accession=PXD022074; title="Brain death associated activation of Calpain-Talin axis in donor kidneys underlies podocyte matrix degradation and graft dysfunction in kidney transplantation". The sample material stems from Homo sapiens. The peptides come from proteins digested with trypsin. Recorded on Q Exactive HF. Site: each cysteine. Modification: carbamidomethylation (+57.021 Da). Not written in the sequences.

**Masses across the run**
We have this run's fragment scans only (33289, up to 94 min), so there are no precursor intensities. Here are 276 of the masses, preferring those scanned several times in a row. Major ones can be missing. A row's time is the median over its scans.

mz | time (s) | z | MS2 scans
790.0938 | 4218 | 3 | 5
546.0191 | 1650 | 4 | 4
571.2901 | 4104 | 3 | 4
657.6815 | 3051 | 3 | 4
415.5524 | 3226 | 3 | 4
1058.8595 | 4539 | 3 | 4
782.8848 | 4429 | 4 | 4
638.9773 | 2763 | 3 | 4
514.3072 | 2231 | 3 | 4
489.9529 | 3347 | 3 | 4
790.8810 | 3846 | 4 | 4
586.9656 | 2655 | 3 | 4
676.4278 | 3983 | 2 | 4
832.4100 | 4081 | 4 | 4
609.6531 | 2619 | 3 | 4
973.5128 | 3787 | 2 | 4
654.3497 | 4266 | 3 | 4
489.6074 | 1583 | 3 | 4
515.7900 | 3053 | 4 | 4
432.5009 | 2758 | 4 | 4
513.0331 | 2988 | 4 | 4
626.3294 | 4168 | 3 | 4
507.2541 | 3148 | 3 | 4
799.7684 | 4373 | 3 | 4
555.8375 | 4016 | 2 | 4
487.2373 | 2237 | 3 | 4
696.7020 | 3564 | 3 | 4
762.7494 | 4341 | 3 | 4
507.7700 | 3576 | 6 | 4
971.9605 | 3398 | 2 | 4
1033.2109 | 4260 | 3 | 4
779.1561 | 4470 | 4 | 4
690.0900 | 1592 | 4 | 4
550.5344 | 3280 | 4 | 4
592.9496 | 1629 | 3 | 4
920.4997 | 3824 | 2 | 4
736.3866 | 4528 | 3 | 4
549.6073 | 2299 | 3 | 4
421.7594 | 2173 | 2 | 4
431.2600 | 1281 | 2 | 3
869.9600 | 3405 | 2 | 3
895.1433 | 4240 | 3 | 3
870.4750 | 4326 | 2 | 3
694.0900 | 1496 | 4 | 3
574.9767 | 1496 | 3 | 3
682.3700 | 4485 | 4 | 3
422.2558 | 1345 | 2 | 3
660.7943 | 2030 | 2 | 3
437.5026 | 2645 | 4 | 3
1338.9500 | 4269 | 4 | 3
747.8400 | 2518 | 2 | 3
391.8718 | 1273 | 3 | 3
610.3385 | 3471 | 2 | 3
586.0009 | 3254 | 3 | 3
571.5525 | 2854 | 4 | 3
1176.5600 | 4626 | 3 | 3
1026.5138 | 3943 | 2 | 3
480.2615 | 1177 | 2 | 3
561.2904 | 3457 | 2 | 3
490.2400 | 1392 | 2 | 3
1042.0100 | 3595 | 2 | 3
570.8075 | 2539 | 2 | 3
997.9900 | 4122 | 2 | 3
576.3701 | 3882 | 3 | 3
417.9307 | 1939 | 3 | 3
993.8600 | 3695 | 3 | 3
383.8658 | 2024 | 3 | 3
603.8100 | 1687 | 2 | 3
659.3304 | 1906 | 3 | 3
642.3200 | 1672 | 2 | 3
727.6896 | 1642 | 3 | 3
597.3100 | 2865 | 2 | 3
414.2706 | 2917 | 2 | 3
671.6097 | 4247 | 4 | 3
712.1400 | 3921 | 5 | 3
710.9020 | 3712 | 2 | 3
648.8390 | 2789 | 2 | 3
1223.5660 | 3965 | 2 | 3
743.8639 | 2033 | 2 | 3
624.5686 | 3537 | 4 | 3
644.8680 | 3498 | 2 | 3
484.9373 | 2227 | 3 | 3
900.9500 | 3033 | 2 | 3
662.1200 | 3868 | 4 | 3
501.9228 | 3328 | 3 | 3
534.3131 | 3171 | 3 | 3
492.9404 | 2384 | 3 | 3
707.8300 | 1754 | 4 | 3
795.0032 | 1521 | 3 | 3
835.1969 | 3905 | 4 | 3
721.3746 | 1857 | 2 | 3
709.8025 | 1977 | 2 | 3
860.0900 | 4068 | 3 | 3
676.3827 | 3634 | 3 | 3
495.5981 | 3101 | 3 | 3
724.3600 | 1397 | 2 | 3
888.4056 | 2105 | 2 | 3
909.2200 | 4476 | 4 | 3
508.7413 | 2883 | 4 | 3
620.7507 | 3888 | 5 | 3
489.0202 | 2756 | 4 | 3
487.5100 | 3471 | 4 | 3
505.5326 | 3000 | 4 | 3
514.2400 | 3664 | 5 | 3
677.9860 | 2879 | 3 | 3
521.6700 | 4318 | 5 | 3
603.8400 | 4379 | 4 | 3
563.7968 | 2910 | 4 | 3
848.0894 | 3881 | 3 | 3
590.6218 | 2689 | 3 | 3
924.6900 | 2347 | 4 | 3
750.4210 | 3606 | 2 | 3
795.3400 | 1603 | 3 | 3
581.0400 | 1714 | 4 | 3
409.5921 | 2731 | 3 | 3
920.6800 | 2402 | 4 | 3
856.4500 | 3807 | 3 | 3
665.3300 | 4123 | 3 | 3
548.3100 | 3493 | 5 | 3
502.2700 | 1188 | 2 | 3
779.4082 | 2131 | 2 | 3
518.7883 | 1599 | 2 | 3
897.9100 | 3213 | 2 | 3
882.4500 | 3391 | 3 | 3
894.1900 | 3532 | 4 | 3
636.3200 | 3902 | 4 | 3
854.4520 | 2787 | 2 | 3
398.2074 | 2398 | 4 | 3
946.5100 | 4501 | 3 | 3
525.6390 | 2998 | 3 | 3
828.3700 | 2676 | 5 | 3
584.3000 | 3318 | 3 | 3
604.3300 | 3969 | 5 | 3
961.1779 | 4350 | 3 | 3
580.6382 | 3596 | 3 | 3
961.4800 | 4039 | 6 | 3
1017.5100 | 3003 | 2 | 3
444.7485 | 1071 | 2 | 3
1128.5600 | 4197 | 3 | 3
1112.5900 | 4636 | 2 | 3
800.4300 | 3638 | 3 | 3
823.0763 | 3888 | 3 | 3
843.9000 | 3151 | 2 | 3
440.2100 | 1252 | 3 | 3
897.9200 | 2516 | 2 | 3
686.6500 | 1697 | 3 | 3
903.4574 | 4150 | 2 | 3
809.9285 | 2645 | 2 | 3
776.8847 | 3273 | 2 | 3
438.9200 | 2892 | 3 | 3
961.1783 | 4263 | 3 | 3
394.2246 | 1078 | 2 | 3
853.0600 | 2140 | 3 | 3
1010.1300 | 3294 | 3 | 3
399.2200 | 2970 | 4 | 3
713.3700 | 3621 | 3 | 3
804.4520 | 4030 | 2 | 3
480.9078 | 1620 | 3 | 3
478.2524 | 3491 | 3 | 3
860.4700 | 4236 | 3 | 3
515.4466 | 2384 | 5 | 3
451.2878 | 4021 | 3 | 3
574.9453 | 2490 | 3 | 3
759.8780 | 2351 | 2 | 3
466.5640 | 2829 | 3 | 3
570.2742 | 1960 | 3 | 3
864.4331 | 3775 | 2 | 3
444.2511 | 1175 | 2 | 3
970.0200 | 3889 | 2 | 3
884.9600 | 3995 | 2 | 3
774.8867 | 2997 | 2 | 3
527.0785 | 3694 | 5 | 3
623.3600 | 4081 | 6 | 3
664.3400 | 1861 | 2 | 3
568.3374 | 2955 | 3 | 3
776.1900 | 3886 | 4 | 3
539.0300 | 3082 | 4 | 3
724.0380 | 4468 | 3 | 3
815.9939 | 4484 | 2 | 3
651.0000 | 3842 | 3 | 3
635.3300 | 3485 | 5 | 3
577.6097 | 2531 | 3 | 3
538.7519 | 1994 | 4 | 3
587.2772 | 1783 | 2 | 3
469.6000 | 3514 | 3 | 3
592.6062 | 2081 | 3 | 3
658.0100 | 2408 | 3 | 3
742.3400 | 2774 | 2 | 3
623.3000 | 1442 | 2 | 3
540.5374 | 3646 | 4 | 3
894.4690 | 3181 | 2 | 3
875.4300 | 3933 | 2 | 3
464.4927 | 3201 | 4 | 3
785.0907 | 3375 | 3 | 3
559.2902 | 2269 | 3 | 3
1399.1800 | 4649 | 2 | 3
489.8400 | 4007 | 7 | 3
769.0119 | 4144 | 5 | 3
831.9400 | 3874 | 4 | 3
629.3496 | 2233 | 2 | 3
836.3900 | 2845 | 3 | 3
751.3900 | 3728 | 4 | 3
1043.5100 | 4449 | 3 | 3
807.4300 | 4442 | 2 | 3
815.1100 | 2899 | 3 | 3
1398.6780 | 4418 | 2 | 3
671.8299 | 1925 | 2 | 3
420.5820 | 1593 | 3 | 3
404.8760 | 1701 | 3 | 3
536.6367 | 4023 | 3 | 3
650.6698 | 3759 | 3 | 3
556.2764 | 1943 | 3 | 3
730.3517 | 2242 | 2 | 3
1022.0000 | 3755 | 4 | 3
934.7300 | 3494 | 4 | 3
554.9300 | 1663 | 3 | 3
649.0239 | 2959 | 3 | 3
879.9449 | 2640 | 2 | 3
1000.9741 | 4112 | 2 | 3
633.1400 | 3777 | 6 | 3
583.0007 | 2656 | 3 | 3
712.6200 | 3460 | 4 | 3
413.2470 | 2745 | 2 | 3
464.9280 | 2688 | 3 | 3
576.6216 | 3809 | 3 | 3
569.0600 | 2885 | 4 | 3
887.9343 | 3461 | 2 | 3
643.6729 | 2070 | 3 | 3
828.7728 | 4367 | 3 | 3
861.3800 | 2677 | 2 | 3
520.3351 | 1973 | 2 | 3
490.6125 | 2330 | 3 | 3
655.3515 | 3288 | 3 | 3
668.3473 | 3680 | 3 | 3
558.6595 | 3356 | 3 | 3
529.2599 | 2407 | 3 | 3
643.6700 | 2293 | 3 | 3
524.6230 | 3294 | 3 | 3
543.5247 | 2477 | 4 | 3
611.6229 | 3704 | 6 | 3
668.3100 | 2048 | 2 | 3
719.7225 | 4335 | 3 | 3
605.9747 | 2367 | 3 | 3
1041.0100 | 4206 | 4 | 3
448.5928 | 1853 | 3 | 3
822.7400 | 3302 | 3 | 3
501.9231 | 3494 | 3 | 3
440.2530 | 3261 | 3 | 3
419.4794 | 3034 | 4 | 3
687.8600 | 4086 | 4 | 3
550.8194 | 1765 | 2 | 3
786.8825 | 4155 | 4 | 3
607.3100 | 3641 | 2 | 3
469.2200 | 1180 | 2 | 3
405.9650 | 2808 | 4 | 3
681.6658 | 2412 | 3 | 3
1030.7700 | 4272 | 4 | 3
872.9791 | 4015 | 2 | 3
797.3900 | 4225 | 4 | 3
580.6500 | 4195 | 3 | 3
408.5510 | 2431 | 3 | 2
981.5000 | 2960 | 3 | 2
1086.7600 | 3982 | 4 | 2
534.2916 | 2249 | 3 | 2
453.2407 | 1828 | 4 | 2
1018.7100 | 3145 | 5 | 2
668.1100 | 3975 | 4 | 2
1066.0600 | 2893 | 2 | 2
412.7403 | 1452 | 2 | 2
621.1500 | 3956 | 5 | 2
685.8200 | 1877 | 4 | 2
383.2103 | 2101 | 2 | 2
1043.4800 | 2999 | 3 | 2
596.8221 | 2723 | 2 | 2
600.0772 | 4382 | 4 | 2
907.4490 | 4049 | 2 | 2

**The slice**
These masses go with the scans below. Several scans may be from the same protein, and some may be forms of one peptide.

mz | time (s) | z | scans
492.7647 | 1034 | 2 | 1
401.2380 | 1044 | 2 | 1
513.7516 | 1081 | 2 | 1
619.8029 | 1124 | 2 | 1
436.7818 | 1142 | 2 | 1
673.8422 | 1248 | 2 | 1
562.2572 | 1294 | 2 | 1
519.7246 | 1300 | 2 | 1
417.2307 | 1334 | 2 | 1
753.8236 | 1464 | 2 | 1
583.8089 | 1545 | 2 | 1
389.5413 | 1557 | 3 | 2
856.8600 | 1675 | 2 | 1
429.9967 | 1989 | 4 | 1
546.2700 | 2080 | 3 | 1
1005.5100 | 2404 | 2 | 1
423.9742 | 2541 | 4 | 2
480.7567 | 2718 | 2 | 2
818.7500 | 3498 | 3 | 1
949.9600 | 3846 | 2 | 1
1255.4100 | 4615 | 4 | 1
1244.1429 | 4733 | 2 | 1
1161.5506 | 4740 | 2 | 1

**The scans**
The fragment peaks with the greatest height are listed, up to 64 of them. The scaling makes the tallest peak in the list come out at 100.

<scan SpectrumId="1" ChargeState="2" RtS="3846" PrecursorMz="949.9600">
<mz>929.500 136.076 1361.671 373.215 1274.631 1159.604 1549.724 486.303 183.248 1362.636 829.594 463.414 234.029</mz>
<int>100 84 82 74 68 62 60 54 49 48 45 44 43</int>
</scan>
Match: SSYSLSDMVSNIELPTR
How sure: 90%
From: Melanoma inhibitory activity protein 2 (MIA2, Q96PC5)
Peak labels: y3 (373.215) | y4 (486.303) | y8 (929.500) | y10 (1159.604) | y11 (1274.631) | y12 (1361.671) | immonium Y (136.076)

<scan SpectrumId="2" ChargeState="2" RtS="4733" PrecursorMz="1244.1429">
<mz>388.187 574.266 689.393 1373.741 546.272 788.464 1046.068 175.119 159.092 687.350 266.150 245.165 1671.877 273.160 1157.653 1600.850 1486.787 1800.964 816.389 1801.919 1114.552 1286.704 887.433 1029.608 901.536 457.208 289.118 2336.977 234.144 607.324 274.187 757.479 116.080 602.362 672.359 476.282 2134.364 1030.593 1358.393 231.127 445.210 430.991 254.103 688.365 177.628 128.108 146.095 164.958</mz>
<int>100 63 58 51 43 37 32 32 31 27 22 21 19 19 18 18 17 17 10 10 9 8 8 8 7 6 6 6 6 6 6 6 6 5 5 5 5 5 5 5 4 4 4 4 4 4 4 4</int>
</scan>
Match: [Delta:H(2)C(2)]-VFDWIEANLSEQQIVSNTLVR
How sure: 90%
From: Eukaryotic translation initiation factor 4 gamma 1 (EIF4G1, Q04637)
Peak labels: y1 (175.119) | y2 (274.187) | y5 (602.362) | y6 (689.393) | y7 (788.464) | y8 (901.536) | y9 (1029.608) | y10 (1157.653) | y11 (1286.704) | y12 (1373.741) | y14 (1600.850) | y16 (1800.964) | b2 (273.160) | b3 (388.187) | b4 (574.266) | b5 (687.350) | b6 (816.389) | b7 (887.433) | b9 (1114.552) | y6-NH3 (672.359) | a2 (245.165) | a4 (546.272) | immonium W (159.092)

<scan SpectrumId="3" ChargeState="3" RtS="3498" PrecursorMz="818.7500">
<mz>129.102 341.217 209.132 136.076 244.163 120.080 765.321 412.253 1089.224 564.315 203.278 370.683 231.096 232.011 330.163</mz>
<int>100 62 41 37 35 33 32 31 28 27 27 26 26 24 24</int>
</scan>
Match: M[Oxidation]GNAAGSAEQPAGPAAPPPKQPAPPK with an M+1 precursor
How sure: 30%
From: Formin-like protein 1 (FMNL1, O95466), if the peptide is right
Peak labels: y2 (244.163) | y3 (341.217) | y4 (412.253) | y1-H2O (129.102)

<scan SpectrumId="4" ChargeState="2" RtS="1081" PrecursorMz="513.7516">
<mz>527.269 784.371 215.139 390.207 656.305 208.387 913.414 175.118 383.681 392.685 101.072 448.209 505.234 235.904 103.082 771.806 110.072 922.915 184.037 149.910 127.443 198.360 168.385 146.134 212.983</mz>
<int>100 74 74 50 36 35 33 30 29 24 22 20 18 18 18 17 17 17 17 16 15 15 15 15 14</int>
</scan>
Match: LEQEHTNR
How sure: 99%
From: STE20-like serine/threonine-protein kinase (SLK, Q9H2G2)
Peak labels: y1 (175.118) | y3 (390.207) | y4 (527.269) | y5 (656.305) | y6 (784.371) | y6++ (392.685) | y7 (913.414) | y6-H2O++ (383.681) | y7-H2O++ (448.209) | a2 (215.139) | precursor-NH3++ (505.234) | immonium Q (101.072) | immonium H (110.072)

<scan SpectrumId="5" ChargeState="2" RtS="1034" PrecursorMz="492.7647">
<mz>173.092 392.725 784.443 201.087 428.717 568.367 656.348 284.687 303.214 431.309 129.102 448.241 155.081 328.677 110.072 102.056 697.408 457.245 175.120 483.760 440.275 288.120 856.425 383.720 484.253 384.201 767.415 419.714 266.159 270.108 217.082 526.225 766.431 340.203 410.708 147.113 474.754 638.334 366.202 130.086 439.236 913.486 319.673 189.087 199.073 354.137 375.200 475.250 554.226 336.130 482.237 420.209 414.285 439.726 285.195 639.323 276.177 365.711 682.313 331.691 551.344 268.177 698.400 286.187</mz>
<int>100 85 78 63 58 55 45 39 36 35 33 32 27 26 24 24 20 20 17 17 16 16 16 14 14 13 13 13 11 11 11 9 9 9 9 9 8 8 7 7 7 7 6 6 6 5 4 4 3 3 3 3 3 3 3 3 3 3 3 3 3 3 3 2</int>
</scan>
Match: AESEHKRK
How sure: 99%
From: Myosin-10 (MYH10, P35580)
Peak labels: y1 (147.113) | y2 (303.214) | y3 (431.309) | y4 (568.367) | y4++ (284.687) | y5 (697.408) | y6 (784.443) | y6++ (392.725) | y7 (913.486) | y7++ (457.245) | b2 (201.087) | b3 (288.120) | b5 (554.226) | b6 (682.313) | b7++ (419.714) | y1-H2O (129.102) | y1-NH3 (130.086) | y2-NH3 (286.187) | y3-NH3 (414.285) | y4-NH3 (551.344) | y4-NH3++ (276.177) | y5-H2O++ (340.203) | y6-H2O (766.431) | y6-NH3 (767.415) | y6-H2O++ (383.720) | y7-H2O++ (448.241) | b3-H2O (270.108) | b7-H2O++ (410.708) | a2 (173.092) | a5 (526.225) | precursor-H2O++ (483.760) | precursor-NH3++ (484.253) | int ES-CO (189.087) | int ES-H2O (199.073) | int ES (217.082) | int HK (266.159) | int SEHK (482.237) | immonium E (102.056) | immonium H (110.072)

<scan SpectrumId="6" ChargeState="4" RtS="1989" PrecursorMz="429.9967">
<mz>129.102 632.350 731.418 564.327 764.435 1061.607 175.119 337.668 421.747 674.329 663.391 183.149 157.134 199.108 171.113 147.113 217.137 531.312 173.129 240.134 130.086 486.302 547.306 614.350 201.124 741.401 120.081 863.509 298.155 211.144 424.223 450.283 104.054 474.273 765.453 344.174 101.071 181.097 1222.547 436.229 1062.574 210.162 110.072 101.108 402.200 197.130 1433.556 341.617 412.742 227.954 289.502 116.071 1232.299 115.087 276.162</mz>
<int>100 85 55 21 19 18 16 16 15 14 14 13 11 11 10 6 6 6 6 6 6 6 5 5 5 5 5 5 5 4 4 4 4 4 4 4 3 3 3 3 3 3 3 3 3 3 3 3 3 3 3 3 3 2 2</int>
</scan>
Match: VPTTEKPTVTVNFRK
How sure: 99%
From: Eukaryotic translation initiation factor 4 gamma 1 (EIF4G1, Q04637)
Peak labels: y1 (147.113) | y3 (450.283) | y4 (564.327) | y5 (663.391) | y6 (764.435) | y7 (863.509) | y9 (1061.607) | y9++ (531.312) | b2 (197.130) | y1-H2O (129.102) | y1-NH3 (130.086) | y4-NH3 (547.306) | y8-NH3++ (474.273) | immonium K (101.108) | immonium F (120.081)

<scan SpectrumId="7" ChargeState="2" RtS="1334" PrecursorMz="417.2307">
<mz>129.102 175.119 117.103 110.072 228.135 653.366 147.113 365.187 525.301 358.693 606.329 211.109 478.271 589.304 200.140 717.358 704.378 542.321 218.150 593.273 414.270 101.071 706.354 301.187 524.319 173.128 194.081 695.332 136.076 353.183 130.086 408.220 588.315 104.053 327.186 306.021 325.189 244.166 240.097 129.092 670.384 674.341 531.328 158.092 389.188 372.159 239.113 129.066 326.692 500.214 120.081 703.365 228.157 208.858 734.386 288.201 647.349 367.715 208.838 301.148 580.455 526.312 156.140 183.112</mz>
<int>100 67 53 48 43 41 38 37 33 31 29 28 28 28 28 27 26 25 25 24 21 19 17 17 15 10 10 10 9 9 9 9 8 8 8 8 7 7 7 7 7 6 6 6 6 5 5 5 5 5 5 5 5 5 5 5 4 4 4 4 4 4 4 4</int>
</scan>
Match: VQQLM[Oxidation]AK
How sure: 99%
From: Eukaryotic translation initiation factor 4 gamma 1 (EIF4G1, Q04637)
Peak labels: y1 (147.113) | y2 (218.150) | y3 (365.187) | y4 (478.271) | y5 (606.329) | y6 (734.386) | b2 (228.135) | y1-H2O (129.102) | y1-NH3 (130.086) | y3-CH4SO (301.187) | y4-CH4SO (414.270) | y5-NH3 (589.304) | y6-NH3 (717.358) | b2-NH3 (211.109) | a2 (200.140) | precursor-H2O++ (408.220) | int QLM[Oxidation] (389.188) | immonium Q (101.071) | immonium M (104.053)

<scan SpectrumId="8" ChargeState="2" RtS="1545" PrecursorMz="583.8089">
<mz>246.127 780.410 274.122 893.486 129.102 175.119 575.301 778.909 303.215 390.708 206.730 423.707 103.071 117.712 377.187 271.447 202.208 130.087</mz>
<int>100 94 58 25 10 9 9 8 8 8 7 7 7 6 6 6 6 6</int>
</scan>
Match: CIIPNHEKR
How sure: 99%
From: Myosin-10 (MYH10, P35580) (or a close relative)
Peak labels: y1 (175.119) | y2 (303.215) | y6 (780.410) | y6++ (390.708) | y7 (893.486) | b2 (274.122) | b7-H2O++ (423.707) | a2 (246.127) | precursor-NH3++ (575.301)

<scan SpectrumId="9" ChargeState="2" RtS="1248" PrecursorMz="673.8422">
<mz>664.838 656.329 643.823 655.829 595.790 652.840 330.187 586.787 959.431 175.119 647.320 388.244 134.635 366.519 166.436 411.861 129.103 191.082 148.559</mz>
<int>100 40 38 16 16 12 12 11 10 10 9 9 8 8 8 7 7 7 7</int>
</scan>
Match: AASLTEDRDRGR
How sure: 60%
From: Eukaryotic translation initiation factor 4 gamma 1 (EIF4G1, Q04637), if the peptide is right
Peak labels: y1 (175.119) | y3 (388.244) | b9 (959.431) | b11++ (586.787) | precursor-H2O++ (664.838)

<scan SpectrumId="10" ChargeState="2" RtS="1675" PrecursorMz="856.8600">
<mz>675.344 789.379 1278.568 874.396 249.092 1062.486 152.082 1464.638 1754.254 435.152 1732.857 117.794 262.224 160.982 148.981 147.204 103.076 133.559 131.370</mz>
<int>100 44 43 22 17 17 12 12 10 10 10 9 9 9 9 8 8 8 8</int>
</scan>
Match: M[Oxidation]TGESECLNPSTQSR
How sure: 90%
From: STE20-like serine/threonine-protein kinase (SLK, Q9H2G2)
Peak labels: y6 (675.344) | y7 (789.379) | y9 (1062.486) | y11 (1278.568) | y13 (1464.638) | b2 (249.092) | b4 (435.152)

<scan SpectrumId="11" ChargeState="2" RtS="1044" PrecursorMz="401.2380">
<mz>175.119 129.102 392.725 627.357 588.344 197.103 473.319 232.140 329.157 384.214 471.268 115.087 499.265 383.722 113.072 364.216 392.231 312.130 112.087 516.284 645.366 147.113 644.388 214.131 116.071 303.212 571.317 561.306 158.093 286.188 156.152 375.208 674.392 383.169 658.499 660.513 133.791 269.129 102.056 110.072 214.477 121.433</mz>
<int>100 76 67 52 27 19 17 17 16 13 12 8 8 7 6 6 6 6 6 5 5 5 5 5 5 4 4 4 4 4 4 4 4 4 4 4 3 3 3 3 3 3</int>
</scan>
Match: GRDAVKR
How sure: 95%
From: Eukaryotic translation initiation factor 4 gamma 1 (EIF4G1, Q04637)
Peak labels: y1 (175.119) | y2 (303.212) | y4 (473.319) | y5 (588.344) | b2 (214.131) | b3 (329.157) | b5 (499.265) | b6 (627.357) | y1-NH3 (158.093) | y2-NH3 (286.188) | y5-NH3 (571.317) | y6-NH3++ (364.216) | b2-NH3 (197.103) | b3-NH3 (312.130) | b4-NH3 (383.169) | a5 (471.268) | precursor-H2O++ (392.231) | precursor-NH3++ (392.725) | immonium R-NH3 (112.087)

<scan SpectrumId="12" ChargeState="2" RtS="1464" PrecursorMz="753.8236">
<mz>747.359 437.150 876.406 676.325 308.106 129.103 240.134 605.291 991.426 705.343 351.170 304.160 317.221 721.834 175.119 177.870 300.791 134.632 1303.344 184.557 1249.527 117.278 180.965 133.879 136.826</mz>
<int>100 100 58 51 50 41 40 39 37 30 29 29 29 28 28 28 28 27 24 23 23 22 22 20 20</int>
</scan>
Match: [Gln->pyro-Glu]-QKEM[Oxidation]DEAATAEER
How sure: 99%
From: Eukaryotic translation initiation factor 4 gamma 1 (EIF4G1, Q04637)
Peak labels: y1 (175.119) | y2 (304.160) | y5 (605.291) | y6 (676.325) | y7 (747.359) | y8 (876.406) | y9 (991.426) | b2 (240.134) | b3-H2O (351.170)

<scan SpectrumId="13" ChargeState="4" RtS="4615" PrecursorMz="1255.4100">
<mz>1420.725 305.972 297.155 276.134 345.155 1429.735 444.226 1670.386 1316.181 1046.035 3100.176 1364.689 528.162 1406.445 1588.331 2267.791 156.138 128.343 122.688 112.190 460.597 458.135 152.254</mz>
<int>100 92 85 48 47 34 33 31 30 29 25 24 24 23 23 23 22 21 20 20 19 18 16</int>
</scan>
Match: no reliable match

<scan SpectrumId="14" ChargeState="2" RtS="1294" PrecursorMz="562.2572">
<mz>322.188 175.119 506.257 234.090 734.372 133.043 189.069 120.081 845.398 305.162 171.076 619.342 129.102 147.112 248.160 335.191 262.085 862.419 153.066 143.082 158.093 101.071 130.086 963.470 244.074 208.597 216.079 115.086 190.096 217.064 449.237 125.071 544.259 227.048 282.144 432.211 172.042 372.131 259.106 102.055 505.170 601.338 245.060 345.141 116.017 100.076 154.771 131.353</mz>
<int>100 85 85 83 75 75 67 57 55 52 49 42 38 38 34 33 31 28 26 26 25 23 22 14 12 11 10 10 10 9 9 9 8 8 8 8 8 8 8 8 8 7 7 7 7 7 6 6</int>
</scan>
Match: CTQDLGNSTK
How sure: 99%
From: Talin-1 (TLN1, Q9Y490)
Peak labels: y1 (147.112) | y2 (248.160) | y3 (335.191) | y4 (449.237) | y5 (506.257) | y6 (619.342) | y7 (734.372) | y8 (862.419) | y9 (963.470) | b2 (262.085) | b4 (505.170) | y1-H2O (129.102) | y1-NH3 (130.086) | y4-NH3 (432.211) | y6-H2O (601.338) | y8-NH3 (845.398) | b2-H2O (244.074) | b3-H2O (372.131) | a1 (133.043) | a2 (234.090) | int GNS (259.106) | int TQD (345.141) | immonium Q (101.071)

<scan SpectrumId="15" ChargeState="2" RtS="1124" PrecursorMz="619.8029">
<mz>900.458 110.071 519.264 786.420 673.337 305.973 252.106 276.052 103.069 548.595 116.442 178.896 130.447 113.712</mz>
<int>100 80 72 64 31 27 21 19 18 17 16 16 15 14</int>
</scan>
Match: NSHNLNQQQR
How sure: 90%
From: Vacuolar protein sorting-associated protein 8 homolog (VPS8, Q8N3P4)
Peak labels: y5 (673.337) | y6 (786.420) | y7 (900.458) | y8++ (519.264) | immonium H (110.071)

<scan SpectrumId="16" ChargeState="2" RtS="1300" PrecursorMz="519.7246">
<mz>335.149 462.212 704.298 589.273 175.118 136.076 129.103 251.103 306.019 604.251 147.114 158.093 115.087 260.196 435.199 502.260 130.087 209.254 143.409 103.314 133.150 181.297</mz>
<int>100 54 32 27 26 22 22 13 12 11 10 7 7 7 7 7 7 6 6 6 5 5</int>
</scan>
Match: DYRGPDCR
How sure: 99%
From: Melanoma inhibitory activity protein 2 (MIA2, Q96PC5)
Peak labels: y1 (175.118) | y2 (335.149) | y5 (604.251) | y7++ (462.212) | b3 (435.199) | b5 (589.273) | b6 (704.298) | y1-NH3 (158.093) | a2 (251.103) | immonium Y (136.076)

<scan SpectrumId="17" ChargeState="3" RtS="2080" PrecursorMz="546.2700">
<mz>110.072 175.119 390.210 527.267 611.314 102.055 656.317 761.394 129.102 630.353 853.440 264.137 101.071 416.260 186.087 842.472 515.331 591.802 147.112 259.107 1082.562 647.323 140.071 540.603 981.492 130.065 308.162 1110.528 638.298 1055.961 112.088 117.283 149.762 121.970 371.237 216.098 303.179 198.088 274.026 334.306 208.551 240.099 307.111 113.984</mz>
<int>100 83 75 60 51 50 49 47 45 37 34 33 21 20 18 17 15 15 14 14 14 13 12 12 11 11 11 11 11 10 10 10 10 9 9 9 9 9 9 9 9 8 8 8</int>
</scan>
Compared with scan 4, the neutral mass is about 610.30 Da heavier. The peaks in common include that scan's y1, y3, y4 and y5.
Match: [Gln->pyro-Glu]-QTIERLEQEHTNR
How sure: 90%
From: STE20-like serine/threonine-protein kinase (SLK, Q9H2G2)
Peak labels: y1 (175.119) | y3 (390.210) | y4 (527.267) | y4++ (264.137) | y5 (656.317) | y9++ (591.802) | b5 (611.314) | b7 (853.440) | b8 (981.492) | b9 (1110.528) | y5-H2O (638.298) | y10-H2O++ (647.323) | b3-H2O (308.162) | precursor-NH3+++ (540.603) | int TN-H2O (198.088) | int TN (216.098) | immonium Q (101.071) | immonium E (102.055) | immonium H (110.072) | immonium R-NH3 (112.088)

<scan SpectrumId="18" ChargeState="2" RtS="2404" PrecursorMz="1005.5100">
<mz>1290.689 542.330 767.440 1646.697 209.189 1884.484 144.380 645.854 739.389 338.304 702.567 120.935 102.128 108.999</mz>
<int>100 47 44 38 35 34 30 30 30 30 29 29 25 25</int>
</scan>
Match: SSSATASQPPESLPQPGLQK
How sure: 60%
From: Protein PRRC2B (PRRC2B, Q5JSZ5), if the peptide is right
Peak labels: y5 (542.330) | y7 (767.440) | y12 (1290.689) | y12++ (645.854)

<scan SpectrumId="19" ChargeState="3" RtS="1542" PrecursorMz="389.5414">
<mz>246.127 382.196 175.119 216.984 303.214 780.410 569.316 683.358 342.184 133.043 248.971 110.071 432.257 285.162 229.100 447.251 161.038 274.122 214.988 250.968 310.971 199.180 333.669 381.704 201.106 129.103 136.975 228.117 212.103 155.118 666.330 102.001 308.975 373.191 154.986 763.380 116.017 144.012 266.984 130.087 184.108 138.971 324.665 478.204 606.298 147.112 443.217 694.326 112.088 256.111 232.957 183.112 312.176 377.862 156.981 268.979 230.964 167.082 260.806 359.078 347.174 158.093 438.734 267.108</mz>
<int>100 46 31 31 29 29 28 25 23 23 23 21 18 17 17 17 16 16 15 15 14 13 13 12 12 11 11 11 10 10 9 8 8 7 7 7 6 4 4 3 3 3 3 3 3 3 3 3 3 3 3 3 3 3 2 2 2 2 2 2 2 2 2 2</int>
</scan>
The same neutral mass as scan 8, at another charge and at about the same time. Recurring here: that scan's b2, y1, y2 and y6.
Match: CIIPNHEKR
How sure: 99%
From: Myosin-10 (MYH10, P35580) (or a close relative)
Peak labels: y1 (175.119) | y2 (303.214) | y3 (432.257) | y4 (569.316) | y4++ (285.162) | y5 (683.358) | y5++ (342.184) | y6 (780.410) | y7++ (447.251) | b2 (274.122) | y1-NH3 (158.093) | y5-NH3 (666.330) | y5-NH3++ (333.669) | y6-NH3 (763.380) | y6-H2O++ (381.704) | y6-NH3++ (382.196) | y7-NH3++ (438.734) | b2-H2O (256.111) | a1 (133.043) | a2 (246.127) | int PN-CO (184.108) | int PN (212.103) | int HE (267.108) | int PNHE (478.204) | int PNHEK (606.298) | immonium H (110.071) | immonium R-NH3 (112.088)

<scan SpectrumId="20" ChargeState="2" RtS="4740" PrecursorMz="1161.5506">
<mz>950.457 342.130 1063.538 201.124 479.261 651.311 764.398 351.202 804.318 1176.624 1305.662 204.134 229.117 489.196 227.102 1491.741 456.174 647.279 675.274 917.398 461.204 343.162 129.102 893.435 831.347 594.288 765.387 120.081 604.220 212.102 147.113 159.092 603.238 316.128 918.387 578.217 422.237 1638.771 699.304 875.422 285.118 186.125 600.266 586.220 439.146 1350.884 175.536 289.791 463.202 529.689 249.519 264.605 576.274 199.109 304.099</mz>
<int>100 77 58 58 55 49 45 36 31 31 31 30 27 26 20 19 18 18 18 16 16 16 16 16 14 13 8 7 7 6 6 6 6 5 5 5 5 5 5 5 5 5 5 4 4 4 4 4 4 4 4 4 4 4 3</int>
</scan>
Match: DLNPEDFWEIIGELGDGAFGK
How sure: 99%
From: STE20-like serine/threonine-protein kinase (SLK, Q9H2G2)
Peak labels: y1 (147.113) | y2 (204.134) | y3 (351.202) | y4 (422.237) | y5 (479.261) | y6 (594.288) | y7 (651.311) | y8 (764.398) | y9 (893.435) | y10 (950.457) | y11 (1063.538) | y12 (1176.624) | y13 (1305.662) | y14 (1491.741) | b2 (229.117) | b3 (343.162) | b7 (831.347) | y1-H2O (129.102) | y2-H2O (186.125) | y6-H2O (576.274) | y9-H2O (875.422) | a2 (201.124) | int PE-CO (199.109) | int NP (212.102) | int PE (227.102) | int WE (316.128) | int PED (342.130) | int NPED (456.174) | int PEDF (489.196) | int PEDFW (675.274) | int PEDFWE (804.318) | immonium F (120.081) | immonium W (159.092)

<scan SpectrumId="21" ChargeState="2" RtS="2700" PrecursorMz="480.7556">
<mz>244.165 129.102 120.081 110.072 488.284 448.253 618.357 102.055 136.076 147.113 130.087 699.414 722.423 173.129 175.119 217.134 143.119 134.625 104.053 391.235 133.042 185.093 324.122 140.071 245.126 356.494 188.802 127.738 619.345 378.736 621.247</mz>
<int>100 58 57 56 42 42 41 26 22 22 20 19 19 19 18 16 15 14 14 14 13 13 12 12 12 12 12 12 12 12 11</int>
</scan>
Match: ETELPFPK
How sure: 80%
From: Melanoma inhibitory activity protein 2 (MIA2, Q96PC5), if the peptide is right
Peak labels: y1 (147.113) | y2 (244.165) | y3 (391.235) | y4 (488.284) | y1-H2O (129.102) | y1-NH3 (130.087) | a1 (102.055) | immonium F (120.081)

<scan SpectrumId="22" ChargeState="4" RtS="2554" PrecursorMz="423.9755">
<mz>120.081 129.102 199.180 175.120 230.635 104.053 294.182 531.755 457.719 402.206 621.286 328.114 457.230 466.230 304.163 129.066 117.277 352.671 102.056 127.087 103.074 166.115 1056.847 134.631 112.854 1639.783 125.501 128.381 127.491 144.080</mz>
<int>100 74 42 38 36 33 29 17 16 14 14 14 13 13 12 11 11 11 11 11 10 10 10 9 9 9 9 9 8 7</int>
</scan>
Match: LKEIFMQVEDERR
How sure: 98%
From: Myosin-10 (MYH10, P35580)
Peak labels: y1 (175.120) | y2++ (166.115) | y3++ (230.635) | y5++ (352.671) | y6++ (402.206) | y8++ (531.755) | y7-H2O++ (457.230) | y7-NH3++ (457.719) | immonium E (102.056) | immonium M (104.053) | immonium F (120.081)

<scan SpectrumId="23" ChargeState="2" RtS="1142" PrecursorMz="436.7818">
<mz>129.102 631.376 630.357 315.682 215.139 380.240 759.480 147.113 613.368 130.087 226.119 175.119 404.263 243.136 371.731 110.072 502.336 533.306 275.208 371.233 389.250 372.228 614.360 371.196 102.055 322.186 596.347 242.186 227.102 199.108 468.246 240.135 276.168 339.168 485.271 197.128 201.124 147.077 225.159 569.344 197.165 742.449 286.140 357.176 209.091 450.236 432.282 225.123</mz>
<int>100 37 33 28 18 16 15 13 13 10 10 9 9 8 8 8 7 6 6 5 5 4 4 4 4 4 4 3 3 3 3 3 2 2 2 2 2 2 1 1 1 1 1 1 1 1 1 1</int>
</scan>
Match: IKELNKK
How sure: 99%
From: Eukaryotic translation initiation factor 4 gamma 1 (EIF4G1, Q04637)
Peak labels: y1 (147.113) | y2 (275.208) | y3 (389.250) | y4 (502.336) | y5 (631.376) | y6 (759.480) | y6++ (380.240) | b2 (242.186) | b3 (371.233) | y1-H2O (129.102) | y1-NH3 (130.087) | y3-NH3 (372.228) | y5-H2O (613.368) | y6-NH3 (742.449) | y6-NH3++ (371.731) | b2-NH3 (225.159) | int ELN-H2O (339.168) | int ELN (357.176) | int KELN (485.271) | immonium E (102.055)

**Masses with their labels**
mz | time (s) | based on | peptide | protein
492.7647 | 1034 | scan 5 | AESEHKRK | MYH10
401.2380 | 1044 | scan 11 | GRDAVKR | EIF4G1
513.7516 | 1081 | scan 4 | LEQEHTNR | SLK
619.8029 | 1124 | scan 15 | NSHNLNQQQR | VPS8
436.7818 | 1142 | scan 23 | IKELNKK | EIF4G1
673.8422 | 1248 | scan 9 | AASLTEDRDRGR (uncertain) | EIF4G1, if the peptide is right
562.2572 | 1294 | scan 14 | CTQDLGNSTK | TLN1
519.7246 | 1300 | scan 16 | DYRGPDCR | MIA2
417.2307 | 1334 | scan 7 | VQQLM[Oxidation]AK | EIF4G1
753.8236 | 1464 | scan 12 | [Gln->pyro-Glu]-QKEM[Oxidation]DEAATAEER | EIF4G1
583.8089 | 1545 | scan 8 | CIIPNHEKR | MYH10 (or a close relative)
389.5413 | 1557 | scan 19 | CIIPNHEKR | MYH10 (or a close relative)
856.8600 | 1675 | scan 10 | M[Oxidation]TGESECLNPSTQSR | SLK
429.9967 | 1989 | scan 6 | VPTTEKPTVTVNFRK | EIF4G1
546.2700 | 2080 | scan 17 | [Gln->pyro-Glu]-QTIERLEQEHTNR | SLK
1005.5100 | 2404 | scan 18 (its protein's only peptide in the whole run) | SSSATASQPPESLPQPGLQK (uncertain) | PRRC2B, if the peptide is right (rests on one peptide)
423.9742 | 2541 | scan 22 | LKEIFMQVEDERR | MYH10
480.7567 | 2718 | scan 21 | ETELPFPK (uncertain) | MIA2, if the peptide is right
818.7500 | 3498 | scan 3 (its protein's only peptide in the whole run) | M[Oxidation]GNAAGSAEQPAGPAAPPPKQPAPPK with an M+1 precursor (only a guess) | FMNL1, if the peptide is right (rests on one peptide)
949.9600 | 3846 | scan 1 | SSYSLSDMVSNIELPTR | MIA2
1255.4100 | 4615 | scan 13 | unassigned | -
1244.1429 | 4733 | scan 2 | [Delta:H(2)C(2)]-VFDWIEANLSEQQIVSNTLVR | EIF4G1
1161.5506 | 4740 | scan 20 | DLNPEDFWEIIGELGDGAFGK | SLK

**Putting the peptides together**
- Scans 1 and 16: 2 peptides of Melanoma inhibitory activity protein 2 (MIA2, Q96PC5). These scans cover residues 49-56 and 517-533 of its 1412 residues. Scan 21 may belong here too.
- Scans 2, 6, 7, 11, 12 and 23: 6 peptides of Eukaryotic translation initiation factor 4 gamma 1 (EIF4G1, Q04637). These scans cover residues 518-524, 827-841, 865-877, 1020-1026, 1217-1223 and 1460-1480 of its 1599 residues. Scan 9 may belong here too.
- Scans 4, 10, 17 and 20: 4 peptides of STE20-like serine/threonine-protein kinase (SLK, Q9H2G2). These scans cover residues 27-47, 887-899 and 1206-1220 of its 1235 residues.
- Scans 5, 8, 19 and 22: 3 peptides of Myosin-10 (MYH10, P35580). These scans cover residues 678-686, 1248-1255 and 1851-1863 of its 1976 residues. 1 of the peptides could also come from a close relative.